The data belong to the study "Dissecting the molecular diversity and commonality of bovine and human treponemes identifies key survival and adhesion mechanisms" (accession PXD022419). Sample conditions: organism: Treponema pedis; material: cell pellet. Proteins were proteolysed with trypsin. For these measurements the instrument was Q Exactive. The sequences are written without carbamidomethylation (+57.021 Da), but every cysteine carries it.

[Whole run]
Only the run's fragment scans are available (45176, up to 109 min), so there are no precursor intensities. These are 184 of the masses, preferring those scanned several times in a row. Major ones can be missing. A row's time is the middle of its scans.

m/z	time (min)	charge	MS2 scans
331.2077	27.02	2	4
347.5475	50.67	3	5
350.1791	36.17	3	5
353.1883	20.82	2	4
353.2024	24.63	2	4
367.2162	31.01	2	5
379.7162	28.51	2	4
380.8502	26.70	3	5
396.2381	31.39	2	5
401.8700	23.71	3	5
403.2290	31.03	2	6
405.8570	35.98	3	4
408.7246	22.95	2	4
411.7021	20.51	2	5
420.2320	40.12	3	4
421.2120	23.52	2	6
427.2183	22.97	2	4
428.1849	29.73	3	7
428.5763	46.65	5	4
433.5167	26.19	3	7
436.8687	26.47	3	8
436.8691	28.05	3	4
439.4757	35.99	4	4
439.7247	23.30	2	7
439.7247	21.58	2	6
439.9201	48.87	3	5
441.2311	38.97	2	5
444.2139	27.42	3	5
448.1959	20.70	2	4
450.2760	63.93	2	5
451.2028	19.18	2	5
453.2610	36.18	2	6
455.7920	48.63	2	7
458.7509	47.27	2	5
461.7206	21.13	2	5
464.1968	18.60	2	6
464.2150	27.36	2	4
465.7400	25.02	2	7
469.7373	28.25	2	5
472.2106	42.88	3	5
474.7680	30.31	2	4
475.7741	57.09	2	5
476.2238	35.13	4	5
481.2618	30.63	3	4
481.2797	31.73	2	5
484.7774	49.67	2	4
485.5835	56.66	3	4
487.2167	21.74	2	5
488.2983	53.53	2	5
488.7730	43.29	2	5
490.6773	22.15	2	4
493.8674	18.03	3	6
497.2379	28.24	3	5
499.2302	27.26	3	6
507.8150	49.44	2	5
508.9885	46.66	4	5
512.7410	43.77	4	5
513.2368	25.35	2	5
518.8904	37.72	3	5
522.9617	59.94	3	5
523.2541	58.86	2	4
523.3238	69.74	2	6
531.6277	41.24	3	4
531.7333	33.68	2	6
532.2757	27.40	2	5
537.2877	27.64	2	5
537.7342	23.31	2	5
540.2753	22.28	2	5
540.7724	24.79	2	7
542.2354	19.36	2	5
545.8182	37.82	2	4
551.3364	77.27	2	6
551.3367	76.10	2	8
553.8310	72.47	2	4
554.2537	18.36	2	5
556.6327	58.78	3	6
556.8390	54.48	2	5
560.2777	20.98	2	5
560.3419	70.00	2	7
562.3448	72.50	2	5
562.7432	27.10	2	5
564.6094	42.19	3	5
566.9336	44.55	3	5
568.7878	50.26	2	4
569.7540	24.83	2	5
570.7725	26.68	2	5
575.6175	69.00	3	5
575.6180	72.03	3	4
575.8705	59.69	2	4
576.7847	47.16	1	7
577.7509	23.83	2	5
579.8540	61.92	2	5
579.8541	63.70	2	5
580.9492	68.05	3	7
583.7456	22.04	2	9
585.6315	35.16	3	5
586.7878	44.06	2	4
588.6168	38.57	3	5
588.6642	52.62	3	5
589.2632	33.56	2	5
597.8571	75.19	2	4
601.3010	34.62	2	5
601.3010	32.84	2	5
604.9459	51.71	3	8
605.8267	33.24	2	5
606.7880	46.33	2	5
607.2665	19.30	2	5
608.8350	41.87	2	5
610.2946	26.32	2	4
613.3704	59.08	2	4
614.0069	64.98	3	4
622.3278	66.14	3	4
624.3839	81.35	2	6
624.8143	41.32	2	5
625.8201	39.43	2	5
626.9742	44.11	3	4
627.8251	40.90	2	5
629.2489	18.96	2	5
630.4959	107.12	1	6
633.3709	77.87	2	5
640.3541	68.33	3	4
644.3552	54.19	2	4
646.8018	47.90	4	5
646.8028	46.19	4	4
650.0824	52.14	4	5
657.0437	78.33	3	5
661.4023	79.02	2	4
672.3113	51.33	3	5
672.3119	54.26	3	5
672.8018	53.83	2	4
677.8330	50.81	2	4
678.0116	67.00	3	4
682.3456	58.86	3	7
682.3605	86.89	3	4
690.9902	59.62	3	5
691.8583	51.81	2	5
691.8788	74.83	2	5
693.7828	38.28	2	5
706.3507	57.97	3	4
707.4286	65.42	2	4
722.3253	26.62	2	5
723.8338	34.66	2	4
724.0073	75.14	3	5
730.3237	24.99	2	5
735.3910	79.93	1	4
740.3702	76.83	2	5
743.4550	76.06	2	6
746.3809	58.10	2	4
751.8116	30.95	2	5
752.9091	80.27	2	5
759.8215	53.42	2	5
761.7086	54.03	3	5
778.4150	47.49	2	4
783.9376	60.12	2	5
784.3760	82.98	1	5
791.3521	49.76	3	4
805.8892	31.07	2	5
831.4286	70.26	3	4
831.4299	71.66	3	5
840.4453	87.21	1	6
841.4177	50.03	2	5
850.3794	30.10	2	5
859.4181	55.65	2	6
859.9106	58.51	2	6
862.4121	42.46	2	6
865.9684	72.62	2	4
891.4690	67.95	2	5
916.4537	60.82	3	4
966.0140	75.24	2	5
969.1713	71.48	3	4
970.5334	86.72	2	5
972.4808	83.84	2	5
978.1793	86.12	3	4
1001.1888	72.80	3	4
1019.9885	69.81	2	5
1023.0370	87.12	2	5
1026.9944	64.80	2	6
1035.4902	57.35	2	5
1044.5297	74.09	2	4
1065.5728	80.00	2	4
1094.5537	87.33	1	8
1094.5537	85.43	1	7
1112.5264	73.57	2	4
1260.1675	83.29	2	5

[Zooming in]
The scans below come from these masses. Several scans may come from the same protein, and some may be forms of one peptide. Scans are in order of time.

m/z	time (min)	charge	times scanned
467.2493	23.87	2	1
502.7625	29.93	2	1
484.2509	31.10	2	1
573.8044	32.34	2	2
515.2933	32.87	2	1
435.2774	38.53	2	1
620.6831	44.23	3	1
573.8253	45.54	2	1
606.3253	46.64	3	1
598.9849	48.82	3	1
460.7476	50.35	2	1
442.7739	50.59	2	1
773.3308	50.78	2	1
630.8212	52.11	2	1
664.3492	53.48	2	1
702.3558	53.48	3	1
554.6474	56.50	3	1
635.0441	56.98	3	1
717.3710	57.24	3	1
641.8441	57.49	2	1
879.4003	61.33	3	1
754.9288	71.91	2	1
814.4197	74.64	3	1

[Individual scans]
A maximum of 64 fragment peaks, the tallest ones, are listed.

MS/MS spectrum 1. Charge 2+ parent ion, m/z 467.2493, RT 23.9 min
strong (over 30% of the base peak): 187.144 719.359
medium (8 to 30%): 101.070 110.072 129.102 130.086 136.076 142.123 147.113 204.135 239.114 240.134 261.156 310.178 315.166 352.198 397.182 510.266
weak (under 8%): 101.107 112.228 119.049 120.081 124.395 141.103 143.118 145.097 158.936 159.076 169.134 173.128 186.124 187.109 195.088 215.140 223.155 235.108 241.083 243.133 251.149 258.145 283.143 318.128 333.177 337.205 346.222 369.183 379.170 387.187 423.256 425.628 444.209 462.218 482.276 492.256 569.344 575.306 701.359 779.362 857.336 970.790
Peak annotations:
147.113: y1+
204.135: y2+
333.177: y3+
462.218: y4+
575.306: y5+
719.359: y7+
215.140: b2+
129.102: y1-H2O+
130.086: y1-NH3+
186.124: y2-H2O+
187.109: y2-NH3+
315.166: y3-H2O+
444.209: y4-H2O+
187.144: a2+
240.134: IGS-H2O internal
243.133: IE internal
258.145: IGS internal
387.187: GSIE internal
101.107: Imm-K
Interpretation: TIGSIEEGK - 99%

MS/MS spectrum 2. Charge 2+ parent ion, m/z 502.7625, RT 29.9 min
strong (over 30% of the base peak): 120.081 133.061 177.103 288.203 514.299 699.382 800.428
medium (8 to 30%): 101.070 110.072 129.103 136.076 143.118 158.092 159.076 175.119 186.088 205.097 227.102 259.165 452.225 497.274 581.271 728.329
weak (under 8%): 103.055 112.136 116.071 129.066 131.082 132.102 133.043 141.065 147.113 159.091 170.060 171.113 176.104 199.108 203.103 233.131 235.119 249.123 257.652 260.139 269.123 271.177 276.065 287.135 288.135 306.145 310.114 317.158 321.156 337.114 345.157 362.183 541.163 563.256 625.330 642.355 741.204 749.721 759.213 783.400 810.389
Peak annotations:
175.119: y1+
288.203: y2+
514.299: y4+
257.652: y4++
642.355: y5+
699.382: y6+
800.428: y7+
205.097: b2+
306.145: b3+
158.092: y1-NH3+
271.177: y2-NH3+
497.274: y4-NH3+
625.330: y5-NH3+
783.400: y7-NH3+
288.135: b3-H2O+
345.157: b4-H2O+
177.103: a2+
131.082: TG-CO internal
141.065: TG-H2O internal
159.076: TG internal
186.088: GQ internal
199.108: PE-CO internal
227.102: PE internal
249.123: FT internal
269.123: TGQ-H2O internal
287.135: TGQ internal
101.070: Imm-Q
120.081: Imm-F
Interpretation: GFTGQPEIR - 99%

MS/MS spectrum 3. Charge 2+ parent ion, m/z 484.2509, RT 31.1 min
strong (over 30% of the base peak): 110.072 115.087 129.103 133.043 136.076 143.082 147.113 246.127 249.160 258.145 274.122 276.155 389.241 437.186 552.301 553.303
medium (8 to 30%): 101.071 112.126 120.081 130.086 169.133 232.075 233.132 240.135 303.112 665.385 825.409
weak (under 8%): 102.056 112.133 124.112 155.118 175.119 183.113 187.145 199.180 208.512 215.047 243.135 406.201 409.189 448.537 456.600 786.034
Peak annotations:
147.113: y1+
276.155: y2+
389.241: y3+
552.301: y4+
665.385: y5+
825.409: y6+
143.082: b2+
303.112: b3+
129.103: y1-H2O+
130.086: y1-NH3+
258.145: y2-H2O+
115.087: a2+
232.075: AC internal
243.135: LE internal
246.127: CL-CO internal
274.122: CL internal
437.186: CLY internal
102.056: Imm-E
133.043: Imm-C(cam)
136.076: Imm-Y
Interpretation: AACLYLEK - 99%

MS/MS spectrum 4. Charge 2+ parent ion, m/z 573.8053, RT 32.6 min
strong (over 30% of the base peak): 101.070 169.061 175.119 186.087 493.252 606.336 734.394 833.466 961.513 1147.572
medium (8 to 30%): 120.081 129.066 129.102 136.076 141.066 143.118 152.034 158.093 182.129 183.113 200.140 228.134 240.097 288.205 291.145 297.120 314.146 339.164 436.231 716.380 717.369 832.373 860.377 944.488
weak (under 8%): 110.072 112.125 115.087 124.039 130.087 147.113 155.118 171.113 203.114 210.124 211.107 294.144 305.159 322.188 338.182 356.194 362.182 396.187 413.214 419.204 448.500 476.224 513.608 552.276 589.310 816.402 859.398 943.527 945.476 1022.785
Peak annotations:
175.119: y1+
322.188: y2+
436.231: y4+
493.252: y5+
606.336: y6+
734.394: y7+
833.466: y8+
961.513: y9+
186.087: b2+
314.146: b3+
413.214: b4+
305.159: y2-NH3+
362.182: y3-NH3+
419.204: y4-NH3+
476.224: y5-NH3+
589.310: y6-NH3+
717.369: y7-NH3+
944.488: y9-NH3+
169.061: b2-NH3+
297.120: b3-NH3+
396.187: b4-NH3+
158.093: a2+
143.118: IG-CO internal
171.113: IG internal
200.140: QV-CO internal
228.134: QV internal
356.194: QQV internal
101.070: Imm-Q
120.081: Imm-F
Interpretation: GQQVQIGGGFR - 99%

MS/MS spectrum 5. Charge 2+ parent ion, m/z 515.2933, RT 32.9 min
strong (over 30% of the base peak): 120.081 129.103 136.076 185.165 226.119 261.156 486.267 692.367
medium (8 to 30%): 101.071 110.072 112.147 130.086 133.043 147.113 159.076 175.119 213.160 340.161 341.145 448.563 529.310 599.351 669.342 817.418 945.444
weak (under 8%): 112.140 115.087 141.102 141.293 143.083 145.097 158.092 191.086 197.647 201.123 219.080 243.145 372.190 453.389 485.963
Peak annotations:
147.113: y1+
261.156: y2+
486.267: y4+
599.351: y5+
817.418: y7+
213.160: b2+
129.103: y1-H2O+
130.086: y1-NH3+
243.145: y2-H2O+
372.190: y3-NH3+
185.165: a2+
340.161: PQN internal
101.071: Imm-Q
Interpretation: IVSMLPQNK - 99%

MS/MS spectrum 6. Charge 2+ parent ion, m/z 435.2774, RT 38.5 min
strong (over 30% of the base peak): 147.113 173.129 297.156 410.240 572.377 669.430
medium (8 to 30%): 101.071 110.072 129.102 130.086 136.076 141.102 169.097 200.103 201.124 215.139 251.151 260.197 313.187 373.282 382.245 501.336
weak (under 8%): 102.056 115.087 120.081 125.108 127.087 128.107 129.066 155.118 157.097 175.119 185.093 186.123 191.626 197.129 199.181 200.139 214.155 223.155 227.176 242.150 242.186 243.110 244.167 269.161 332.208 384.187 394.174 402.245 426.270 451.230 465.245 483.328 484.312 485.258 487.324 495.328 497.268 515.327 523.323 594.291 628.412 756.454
Peak annotations:
147.113: y1+
260.197: y2+
373.282: y3+
501.336: y4+
572.377: y5+
669.430: y6+
756.454: y7+
201.124: b2+
497.268: b5+
129.102: y1-H2O+
130.086: y1-NH3+
242.186: y2-H2O+
483.328: y4-H2O+
484.312: y4-NH3+
173.129: a2+
426.270: precursor-H2O++
141.102: PA-CO internal
157.097: SP-CO internal
169.097: PA internal
185.093: SP internal
199.181: IL-CO internal
200.103: AQ internal
214.155: QI-CO internal
227.176: IL internal
242.150: QI internal
297.156: PAQ internal
313.187: AQI internal
384.187: SPAQ internal
410.240: PAQI internal
523.323: PAQIL internal
101.071: Imm-Q
Interpretation: LSPAQILK - 99%

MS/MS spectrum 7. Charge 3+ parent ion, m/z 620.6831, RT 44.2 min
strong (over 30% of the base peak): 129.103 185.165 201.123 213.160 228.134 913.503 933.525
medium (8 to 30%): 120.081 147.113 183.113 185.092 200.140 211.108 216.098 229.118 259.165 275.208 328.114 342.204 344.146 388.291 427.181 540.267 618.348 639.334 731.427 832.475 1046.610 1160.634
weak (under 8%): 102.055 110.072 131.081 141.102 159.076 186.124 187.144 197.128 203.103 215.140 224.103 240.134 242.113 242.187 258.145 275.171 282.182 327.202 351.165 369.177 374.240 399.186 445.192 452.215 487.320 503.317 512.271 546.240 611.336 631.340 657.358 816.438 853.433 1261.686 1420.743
Peak annotations:
147.113: y1+
275.208: y2+
388.291: y3+
503.317: y4+
618.348: y5+
731.427: y6+
832.475: y7+
933.525: y8+
1046.610: y9+
1261.686: y11+
213.160: b2+
342.204: b3+
129.103: y1-H2O+
185.165: a2+
240.134: VGT-H2O internal
258.145: VGT internal
344.146: LDD internal
445.192: TLDD internal
102.055: Imm-E
Interpretation: LVEVGTTNITTLDDIKK - 99%
Likely co-fragmented peptide: INVPDDVLVQK (2+), giving b2+ 228.134, y2+ 275.171, b3+ 327.202, y3+ 374.240, y4+ 487.320, y8+ 913.503

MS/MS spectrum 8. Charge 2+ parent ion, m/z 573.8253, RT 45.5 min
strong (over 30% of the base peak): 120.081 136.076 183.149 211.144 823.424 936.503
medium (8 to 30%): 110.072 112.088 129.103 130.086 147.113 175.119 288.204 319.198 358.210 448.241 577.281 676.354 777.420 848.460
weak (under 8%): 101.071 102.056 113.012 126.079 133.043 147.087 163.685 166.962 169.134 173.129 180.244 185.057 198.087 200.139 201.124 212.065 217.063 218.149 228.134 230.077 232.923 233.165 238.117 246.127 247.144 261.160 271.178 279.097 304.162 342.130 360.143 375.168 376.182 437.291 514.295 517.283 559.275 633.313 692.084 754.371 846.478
Peak annotations:
147.113: y1+
218.149: y2+
319.198: y3+
448.241: y4+
577.281: y5+
676.354: y6+
823.424: y7+
936.503: y8+
517.283: y9++
211.144: b2+
129.103: y1-H2O+
130.086: y1-NH3+
200.139: y2-H2O+
201.124: y2-NH3+
559.275: y5-H2O+
183.149: a2+
233.165: IF-CO internal
247.144: FV internal
261.160: IF internal
342.130: EET-H2O internal
358.210: PIF internal
360.143: EET internal
102.056: Imm-E
120.081: Imm-F
Interpretation: IPIFVEETAK - 99%

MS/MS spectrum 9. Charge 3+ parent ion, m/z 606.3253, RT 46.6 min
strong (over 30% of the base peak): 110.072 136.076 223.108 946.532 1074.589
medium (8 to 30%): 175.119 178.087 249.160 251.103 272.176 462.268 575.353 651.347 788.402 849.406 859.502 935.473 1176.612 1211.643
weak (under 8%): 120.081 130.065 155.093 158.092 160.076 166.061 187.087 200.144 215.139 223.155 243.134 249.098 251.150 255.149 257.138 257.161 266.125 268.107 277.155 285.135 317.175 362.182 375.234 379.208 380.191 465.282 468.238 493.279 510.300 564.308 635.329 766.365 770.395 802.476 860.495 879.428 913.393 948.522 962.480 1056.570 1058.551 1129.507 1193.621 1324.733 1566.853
Peak annotations:
175.119: y1+
375.234: y3+
462.268: y4+
575.353: y5+
802.476: y8+
859.502: y9+
946.532: y10+
1074.589: y11+
1211.643: y12+
1324.733: y13+
1566.853: y15+
251.103: b2+
158.092: y1-NH3+
257.161: y2-NH3+
1056.570: y11-H2O+
1193.621: y12-H2O+
223.108: a2+
215.139: IE-CO internal
223.155: IH-CO internal
243.134: IE internal
249.160: YI-CO internal
251.150: IH internal
266.125: HQ internal
277.155: YI internal
362.182: EIH-H2O internal
379.208: IHQ internal
380.191: EIH internal
493.279: IEIH internal
110.072: Imm-H
136.076: Imm-Y
Interpretation: SYIEIHQSGGGILSTVR - 99%

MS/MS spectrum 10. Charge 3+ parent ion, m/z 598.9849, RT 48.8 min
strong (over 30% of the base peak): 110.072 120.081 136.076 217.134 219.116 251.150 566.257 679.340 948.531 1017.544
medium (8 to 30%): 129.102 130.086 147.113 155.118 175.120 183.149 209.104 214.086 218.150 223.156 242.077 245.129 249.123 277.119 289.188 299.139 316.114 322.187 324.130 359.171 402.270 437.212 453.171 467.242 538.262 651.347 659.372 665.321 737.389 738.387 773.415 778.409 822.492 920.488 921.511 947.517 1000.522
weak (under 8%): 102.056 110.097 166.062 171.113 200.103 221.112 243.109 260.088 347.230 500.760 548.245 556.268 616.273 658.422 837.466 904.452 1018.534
Peak annotations:
147.113: y1+
218.150: y2+
289.188: y3+
402.270: y4+
659.372: y7+
773.415: y8+
920.488: y9+
1017.544: y10+
737.389: y14++
251.150: b2+
322.187: b3+
437.212: b4+
566.257: b5+
679.340: b6+
778.409: b7+
129.102: y1-H2O+
130.086: y1-NH3+
500.760: y10-NH3++
548.245: b5-H2O+
223.156: a2+
538.262: a5+
651.347: a6+
209.104: HA internal
217.134: PF-CO internal
243.109: NGA internal
245.129: PF internal
316.114: ADE internal
324.130: HAD internal
359.171: PFN internal
453.171: HADE internal
616.273: PFNGAE internal
102.056: Imm-E
110.072: Imm-H
120.081: Imm-F
Interpretation: LHADEIVPFNGAELAAK - 99%

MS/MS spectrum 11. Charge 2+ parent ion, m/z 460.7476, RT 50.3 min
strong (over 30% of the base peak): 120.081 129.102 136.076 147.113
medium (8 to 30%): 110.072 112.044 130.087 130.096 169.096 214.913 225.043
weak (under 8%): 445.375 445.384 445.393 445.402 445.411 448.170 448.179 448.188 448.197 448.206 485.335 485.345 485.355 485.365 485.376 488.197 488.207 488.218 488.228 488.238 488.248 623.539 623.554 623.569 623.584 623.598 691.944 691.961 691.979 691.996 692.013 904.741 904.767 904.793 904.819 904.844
Peak annotations: no ion series assigned
Interpretation: unassigned

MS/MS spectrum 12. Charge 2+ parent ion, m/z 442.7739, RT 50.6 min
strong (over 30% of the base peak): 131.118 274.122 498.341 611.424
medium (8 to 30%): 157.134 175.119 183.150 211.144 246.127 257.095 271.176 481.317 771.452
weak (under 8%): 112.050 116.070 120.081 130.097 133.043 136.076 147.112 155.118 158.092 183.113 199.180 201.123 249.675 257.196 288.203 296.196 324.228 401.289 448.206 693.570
Peak annotations:
175.119: y1+
288.203: y2+
401.289: y3+
498.341: y4+
249.675: y4++
611.424: y5+
771.452: y6+
274.122: b2+
158.092: y1-NH3+
271.176: y2-NH3+
481.317: y4-NH3+
246.127: a2+
183.150: IP-CO internal
211.144: IP internal
324.228: IPI internal
133.043: Imm-C(cam)
Interpretation: LCIPILR - 99%

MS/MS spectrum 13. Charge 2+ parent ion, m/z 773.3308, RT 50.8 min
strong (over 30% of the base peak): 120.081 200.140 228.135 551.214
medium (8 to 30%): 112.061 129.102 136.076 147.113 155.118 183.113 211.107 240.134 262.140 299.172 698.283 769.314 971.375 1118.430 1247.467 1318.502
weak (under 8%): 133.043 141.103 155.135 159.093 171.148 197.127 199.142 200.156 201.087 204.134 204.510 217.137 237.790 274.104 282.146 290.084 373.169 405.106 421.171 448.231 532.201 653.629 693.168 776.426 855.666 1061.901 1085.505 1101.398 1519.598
Peak annotations:
147.113: y1+
262.140: y2+
551.214: y4+
698.283: y5+
769.314: y6+
971.375: y8+
1118.430: y9+
1247.467: y10+
228.135: b2+
299.172: b3+
129.102: y1-H2O+
373.169: y3-H2O+
211.107: b2-NH3+
282.146: b3-NH3+
200.140: a2+
201.087: AE internal
274.104: SDA internal
405.106: CED internal
421.171: FSDA internal
120.081: Imm-F
133.043: Imm-C(cam)
Interpretation: NLAEFSDAFCEDK - 99%

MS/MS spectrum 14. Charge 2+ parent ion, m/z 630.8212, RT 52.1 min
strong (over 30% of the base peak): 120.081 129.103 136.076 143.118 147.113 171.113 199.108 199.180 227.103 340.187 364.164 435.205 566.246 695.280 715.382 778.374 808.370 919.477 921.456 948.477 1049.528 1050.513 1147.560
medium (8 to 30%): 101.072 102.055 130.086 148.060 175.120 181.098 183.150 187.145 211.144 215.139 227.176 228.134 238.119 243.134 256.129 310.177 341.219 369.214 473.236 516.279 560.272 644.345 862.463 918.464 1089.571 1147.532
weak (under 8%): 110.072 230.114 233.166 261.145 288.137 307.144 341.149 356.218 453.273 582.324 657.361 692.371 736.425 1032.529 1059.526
Peak annotations:
147.113: y1+
307.144: y2+
364.164: y3+
435.205: y4+
566.246: y5+
695.280: y6+
808.370: y7+
921.456: y8+
1050.513: y9+
1147.560: y10+
211.144: b2+
340.187: b3+
453.273: b4+
129.103: y1-H2O+
130.086: y1-NH3+
183.150: a2+
356.218: EIL internal
102.055: Imm-E
Interpretation: IPEILEMAGCK - 99%

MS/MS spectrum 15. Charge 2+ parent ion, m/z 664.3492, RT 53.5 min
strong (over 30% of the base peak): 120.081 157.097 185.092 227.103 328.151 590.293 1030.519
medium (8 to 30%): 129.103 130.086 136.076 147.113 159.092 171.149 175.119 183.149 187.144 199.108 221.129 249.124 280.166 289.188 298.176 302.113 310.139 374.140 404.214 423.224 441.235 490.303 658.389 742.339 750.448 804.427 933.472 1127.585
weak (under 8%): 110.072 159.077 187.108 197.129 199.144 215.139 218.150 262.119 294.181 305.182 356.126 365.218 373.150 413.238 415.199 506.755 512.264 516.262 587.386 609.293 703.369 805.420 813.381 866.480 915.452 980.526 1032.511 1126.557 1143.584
Peak annotations:
147.113: y1+
218.150: y2+
289.188: y3+
404.214: y4+
590.293: y5+
703.369: y6+
804.427: y7+
933.472: y8+
1030.519: y9+
185.092: b2+
298.176: b3+
129.103: y1-H2O+
130.086: y1-NH3+
915.452: y8-H2O+
506.755: y9-H2O++
280.166: b3-H2O+
157.097: a2+
187.144: TI-CO internal
197.129: TI-H2O internal
199.108: PE-CO internal
215.139: TI internal
227.103: PE internal
302.113: WD internal
310.139: PET-H2O internal
328.151: PET internal
373.150: WDA internal
415.199: IWD internal
441.235: LPET internal
742.339: PETIWD internal
159.092: Imm-W
Interpretation: SPLPETIWDAAK - 99%

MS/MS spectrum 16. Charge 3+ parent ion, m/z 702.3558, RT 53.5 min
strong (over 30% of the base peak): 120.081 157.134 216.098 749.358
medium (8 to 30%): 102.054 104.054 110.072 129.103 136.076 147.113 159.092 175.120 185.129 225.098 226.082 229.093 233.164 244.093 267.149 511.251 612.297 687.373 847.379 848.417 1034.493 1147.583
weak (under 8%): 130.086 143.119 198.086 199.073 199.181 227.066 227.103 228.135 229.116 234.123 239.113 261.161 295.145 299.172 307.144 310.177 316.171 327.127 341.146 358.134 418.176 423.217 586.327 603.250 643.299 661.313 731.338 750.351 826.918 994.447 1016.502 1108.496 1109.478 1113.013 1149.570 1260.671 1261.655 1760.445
Peak annotations:
147.113: y1+
310.177: y2+
511.251: y4+
612.297: y5+
749.358: y6+
848.417: y7+
1034.493: y8+
1147.583: y9+
1260.671: y10+
185.129: b2+
299.172: b3+
643.299: b6+
129.103: y1-H2O+
130.086: y1-NH3+
731.338: y6-H2O+
1016.502: y8-H2O+
157.134: a2+
198.086: NT-H2O internal
216.098: NT internal
226.082: NE-H2O internal
228.135: IN internal
239.113: HT internal
244.093: NE internal
316.171: AML internal
358.134: NEN internal
418.176: NTAM internal
423.217: WVH internal
102.054: Imm-E
104.054: Imm-M
110.072: Imm-H
136.076: Imm-Y
159.092: Imm-W
Interpretation: AINENTAMLLWVHTSNYK - 99%

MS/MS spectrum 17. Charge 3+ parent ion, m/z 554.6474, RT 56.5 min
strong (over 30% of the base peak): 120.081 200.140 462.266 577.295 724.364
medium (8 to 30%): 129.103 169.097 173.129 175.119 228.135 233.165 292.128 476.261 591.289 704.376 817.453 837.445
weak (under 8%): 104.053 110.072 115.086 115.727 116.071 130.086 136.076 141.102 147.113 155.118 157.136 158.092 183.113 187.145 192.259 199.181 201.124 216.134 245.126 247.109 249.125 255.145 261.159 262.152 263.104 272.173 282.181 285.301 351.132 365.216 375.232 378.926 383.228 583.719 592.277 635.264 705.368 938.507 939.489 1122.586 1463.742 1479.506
Peak annotations:
175.119: y1+
262.152: y2+
375.232: y3+
462.266: y4+
577.295: y5+
724.364: y6+
837.445: y7+
938.507: y8+
228.135: b2+
158.092: y1-NH3+
245.126: y2-NH3+
200.140: a2+
141.102: PA-CO internal
169.097: PA internal
173.129: IS-CO internal
183.113: IS-H2O internal
201.124: IS internal
216.134: SK internal
233.165: LF-CO internal
261.159: LF internal
263.104: FD internal
282.181: PAL internal
383.228: PALT internal
120.081: Imm-F
Interpretation: NISKPALTLFDSLSR - 99%
Likely co-fragmented peptide: SGFILDGFPR (2+), giving y2+ 272.173, b3+ 292.128, y4+ 476.261, y5+ 591.289, y6+ 704.376, y7+ 817.453

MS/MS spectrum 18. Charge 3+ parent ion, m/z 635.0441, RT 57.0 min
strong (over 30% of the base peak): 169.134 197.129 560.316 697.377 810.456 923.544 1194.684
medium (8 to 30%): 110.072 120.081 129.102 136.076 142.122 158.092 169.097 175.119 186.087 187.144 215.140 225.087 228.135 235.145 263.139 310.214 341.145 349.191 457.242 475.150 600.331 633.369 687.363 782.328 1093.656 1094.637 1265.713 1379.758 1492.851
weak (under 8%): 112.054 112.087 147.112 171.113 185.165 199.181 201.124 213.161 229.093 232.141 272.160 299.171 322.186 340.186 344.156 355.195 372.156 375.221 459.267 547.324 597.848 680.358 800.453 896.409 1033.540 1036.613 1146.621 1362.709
Peak annotations:
175.119: y1+
232.141: y2+
459.267: y4+
560.316: y5+
697.377: y6+
349.191: y6++
923.544: y8+
1036.613: y9+
547.324: y10++
1194.684: y11+
597.848: y11++
1265.713: y12+
633.369: y12++
1379.758: y13+
1492.851: y14+
215.140: b2+
810.456: b8+
1093.656: b11+
158.092: y1-NH3+
680.358: y6-NH3+
340.186: y6-H2O++
197.129: b2-H2O+
187.144: a2+
171.113: GI internal
185.165: VI-CO internal
186.087: NA internal
213.161: VI internal
228.135: IN internal
272.160: TGI internal
299.171: INA internal
310.214: PVI internal
344.156: NATG internal
110.072: Imm-H
112.087: Imm-R-NH3
Interpretation: ITPVINATGIILHTNLGR - 99%
Likely co-fragmented peptide: NNNTEDLSVILSPQDLK (3+), giving y1+ 147.112, b2+ 229.093, y3+ 375.221, y5+ 600.331, y6+ 687.363, y7+ 800.453

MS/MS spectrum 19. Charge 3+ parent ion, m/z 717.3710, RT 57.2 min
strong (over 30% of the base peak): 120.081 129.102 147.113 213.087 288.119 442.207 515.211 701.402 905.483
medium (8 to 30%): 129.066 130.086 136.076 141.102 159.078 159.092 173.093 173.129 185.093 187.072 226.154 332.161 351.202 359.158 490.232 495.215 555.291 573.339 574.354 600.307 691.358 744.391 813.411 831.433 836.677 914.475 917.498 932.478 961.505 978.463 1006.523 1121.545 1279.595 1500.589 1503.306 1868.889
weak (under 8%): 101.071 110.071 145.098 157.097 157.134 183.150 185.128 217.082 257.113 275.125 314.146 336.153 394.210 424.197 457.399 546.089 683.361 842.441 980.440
Peak annotations:
147.113: y1+
701.402: y6+
351.202: y6++
905.483: y8+
1006.523: y9+
1121.545: y10+
226.154: b2+
573.339: b5+
744.391: b8+
831.433: b9+
932.478: b10+
129.102: y1-H2O+
130.086: y1-NH3+
813.411: b9-H2O+
914.475: b10-H2O+
157.097: PS-CO internal
157.134: AI-CO internal
185.093: PS internal
185.128: AI internal
213.087: PD internal
217.082: DT internal
314.146: PFS-H2O internal
332.161: PFS internal
442.207: PSWA internal
555.291: PSWAI internal
120.081: Imm-F
159.092: Imm-W
Interpretation: KPFSLGGGSTPDTGFPSWAIK - 99%

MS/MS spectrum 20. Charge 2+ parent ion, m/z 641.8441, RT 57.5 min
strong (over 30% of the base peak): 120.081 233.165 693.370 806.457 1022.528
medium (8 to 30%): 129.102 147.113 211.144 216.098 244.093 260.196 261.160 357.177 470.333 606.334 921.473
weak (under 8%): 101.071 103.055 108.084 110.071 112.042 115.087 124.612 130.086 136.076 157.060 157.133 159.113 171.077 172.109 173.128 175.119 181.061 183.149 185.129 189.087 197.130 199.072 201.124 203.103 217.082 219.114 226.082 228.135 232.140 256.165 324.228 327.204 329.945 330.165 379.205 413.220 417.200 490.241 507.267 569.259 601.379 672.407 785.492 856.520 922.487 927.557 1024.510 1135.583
Peak annotations:
175.119: y1+
232.140: y2+
379.205: y3+
507.267: y4+
606.334: y5+
693.370: y6+
806.457: y7+
921.473: y8+
1022.528: y9+
261.160: b2+
490.241: y4-NH3+
233.165: a2+
173.128: LS-CO internal
189.087: TD-CO internal
199.072: TD-H2O internal
201.124: LS internal
217.082: TD internal
228.135: VQ internal
330.165: LTD internal
417.200: TDLS internal
101.071: Imm-Q
120.081: Imm-F
Interpretation: FLTDLSVQFGR - 99%
Likely co-fragmented peptide: NEIAALAMPIIK (2+), giving y1+ 147.113, b2+ 244.093, y2+ 260.196, b3+ 357.177, y4+ 470.333, y6+ 672.407, y7+ 785.492

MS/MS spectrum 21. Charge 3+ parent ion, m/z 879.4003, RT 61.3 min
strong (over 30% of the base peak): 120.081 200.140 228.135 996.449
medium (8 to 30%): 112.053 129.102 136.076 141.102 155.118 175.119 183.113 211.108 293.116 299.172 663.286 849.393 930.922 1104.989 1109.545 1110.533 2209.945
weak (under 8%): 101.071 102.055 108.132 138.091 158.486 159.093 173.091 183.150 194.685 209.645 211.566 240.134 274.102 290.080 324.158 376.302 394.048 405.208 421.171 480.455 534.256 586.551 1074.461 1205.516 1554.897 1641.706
Peak annotations:
175.119: y1+
405.208: y3+
534.256: y4+
663.286: y5+
849.393: y7+
996.449: y8+
1109.545: y9+
1104.989: y18++
228.135: b2+
299.172: b3+
211.108: b2-NH3+
200.140: a2+
274.102: SDA internal
290.080: CE internal
421.171: FSDA internal
102.055: Imm-E
120.081: Imm-F
Interpretation: NLAEFSDAFCEDKIFSVEETER - 90%

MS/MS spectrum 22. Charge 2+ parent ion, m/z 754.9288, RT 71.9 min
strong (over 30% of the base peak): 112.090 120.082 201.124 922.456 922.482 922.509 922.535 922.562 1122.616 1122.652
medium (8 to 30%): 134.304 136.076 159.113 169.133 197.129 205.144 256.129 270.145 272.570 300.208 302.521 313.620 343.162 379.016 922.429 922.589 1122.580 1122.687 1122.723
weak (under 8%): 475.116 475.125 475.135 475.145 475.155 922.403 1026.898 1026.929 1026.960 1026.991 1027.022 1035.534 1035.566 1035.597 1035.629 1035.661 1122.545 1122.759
Peak annotations:
922.509: y8+
1035.597: y9+
1122.616: y10+
201.124: b2+
270.145: b3-H2O+
120.082: Imm-F
Interpretation: ISSVSLPVFSIFGR - 90%

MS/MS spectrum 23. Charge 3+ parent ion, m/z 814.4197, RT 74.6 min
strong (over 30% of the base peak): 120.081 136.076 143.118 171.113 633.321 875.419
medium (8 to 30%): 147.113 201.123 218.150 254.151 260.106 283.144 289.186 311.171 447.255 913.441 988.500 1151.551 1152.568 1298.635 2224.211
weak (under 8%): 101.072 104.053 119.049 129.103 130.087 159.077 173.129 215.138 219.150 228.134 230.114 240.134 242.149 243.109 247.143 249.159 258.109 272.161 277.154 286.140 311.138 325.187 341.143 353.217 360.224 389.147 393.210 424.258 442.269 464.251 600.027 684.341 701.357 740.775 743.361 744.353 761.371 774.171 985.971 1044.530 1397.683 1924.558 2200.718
Peak annotations:
147.113: y1+
218.150: y2+
289.186: y3+
360.224: y4+
447.255: y5+
633.321: y7+
761.371: y8+
875.419: y9+
988.500: y10+
1151.551: y11+
1298.635: y12+
1397.683: y13+
171.113: b2+
242.149: b3+
442.269: b5+
701.357: b7+
1044.530: b10+
129.103: y1-H2O+
130.087: y1-NH3+
201.123: y2-NH3+
272.161: y3-NH3+
743.361: y8-H2O+
744.353: y8-NH3+
311.171: b4-H2O+
424.258: b5-H2O+
684.341: b7-NH3+
913.441: b9-H2O+
143.118: a2+
159.077: AS internal
215.138: TL internal
219.150: VF-CO internal
228.134: LN internal
230.114: SAA internal
243.109: NQ internal
247.143: VF internal
249.159: YL-CO internal
258.109: QE internal
260.106: MQ internal
277.154: YL internal
283.144: FY-CO internal
311.138: FY internal
389.147: MQE internal
101.072: Imm-Q
104.053: Imm-M
120.081: Imm-F
136.076: Imm-Y
Interpretation: AVASLMQETLVFYLNQGESAAAK - 99%

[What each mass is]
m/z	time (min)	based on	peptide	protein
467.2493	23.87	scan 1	TIGSIEEGK	hutI
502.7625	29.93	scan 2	GFTGQPEIR	selA
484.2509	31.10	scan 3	AACLYLEK	selA
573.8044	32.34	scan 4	GQQVQIGGGFR	selA
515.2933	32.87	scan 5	IVSMLPQNK	selA
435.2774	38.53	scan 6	LSPAQILK	hutI
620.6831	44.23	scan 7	LVEVGTTNITTLDDIKK	selA
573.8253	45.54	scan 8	IPIFVEETAK	Transporter (S5ZWP9)
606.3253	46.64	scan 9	SYIEIHQSGGGILSTVR	hutI
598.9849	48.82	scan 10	LHADEIVPFNGAELAAK	hutI
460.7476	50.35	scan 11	unassigned	-
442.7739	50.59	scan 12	LCIPILR	selA
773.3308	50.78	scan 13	NLAEFSDAFCEDK	hutI
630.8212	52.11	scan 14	IPEILEMAGCK	selA
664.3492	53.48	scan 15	SPLPETIWDAAK	selA
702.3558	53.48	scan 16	AINENTAMLLWVHTSNYK	selA
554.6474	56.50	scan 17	NISKPALTLFDSLSR	Transporter (S5ZWP9)
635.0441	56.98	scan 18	ITPVINATGIILHTNLGR	selA
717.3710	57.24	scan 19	KPFSLGGGSTPDTGFPSWAIK	selA
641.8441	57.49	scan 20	FLTDLSVQFGR	Transporter (S5ZWP9)
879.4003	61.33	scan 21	NLAEFSDAFCEDKIFSVEETER	hutI
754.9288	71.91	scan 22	ISSVSLPVFSIFGR	Transporter (S5ZWP9)
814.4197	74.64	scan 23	AVASLMQETLVFYLNQGESAAAK	selA

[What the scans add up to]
- Scans 1, 6, 9, 10, 13 and 21: 6 peptides of Imidazolonepropionase (hutI, S5ZYQ6, Treponema pedis). These scans cover residues 87-103, 200-221, 235-251, 335-342 and 357-365 of its 405 residues.
- Scans 2, 3, 4, 5, 7, 12, 14, 15, 16, 18, 19 and 23: 12 peptides of L-seryl-tRNA(Sec) selenium transferase (selA, S6A1R4, Treponema pedis). These scans cover residues 39-46, 70-76, 79-108, 174-230, 233-241, 323-345, 361-369 and 375-395 of its 448 residues.
- Scans 8, 17, 20 and 22: 4 peptides of Transporter (TPE_2356, S5ZWP9, Treponema pedis). These scans cover residues 46-56, 114-123, 170-184 and 294-307 of its 420 residues.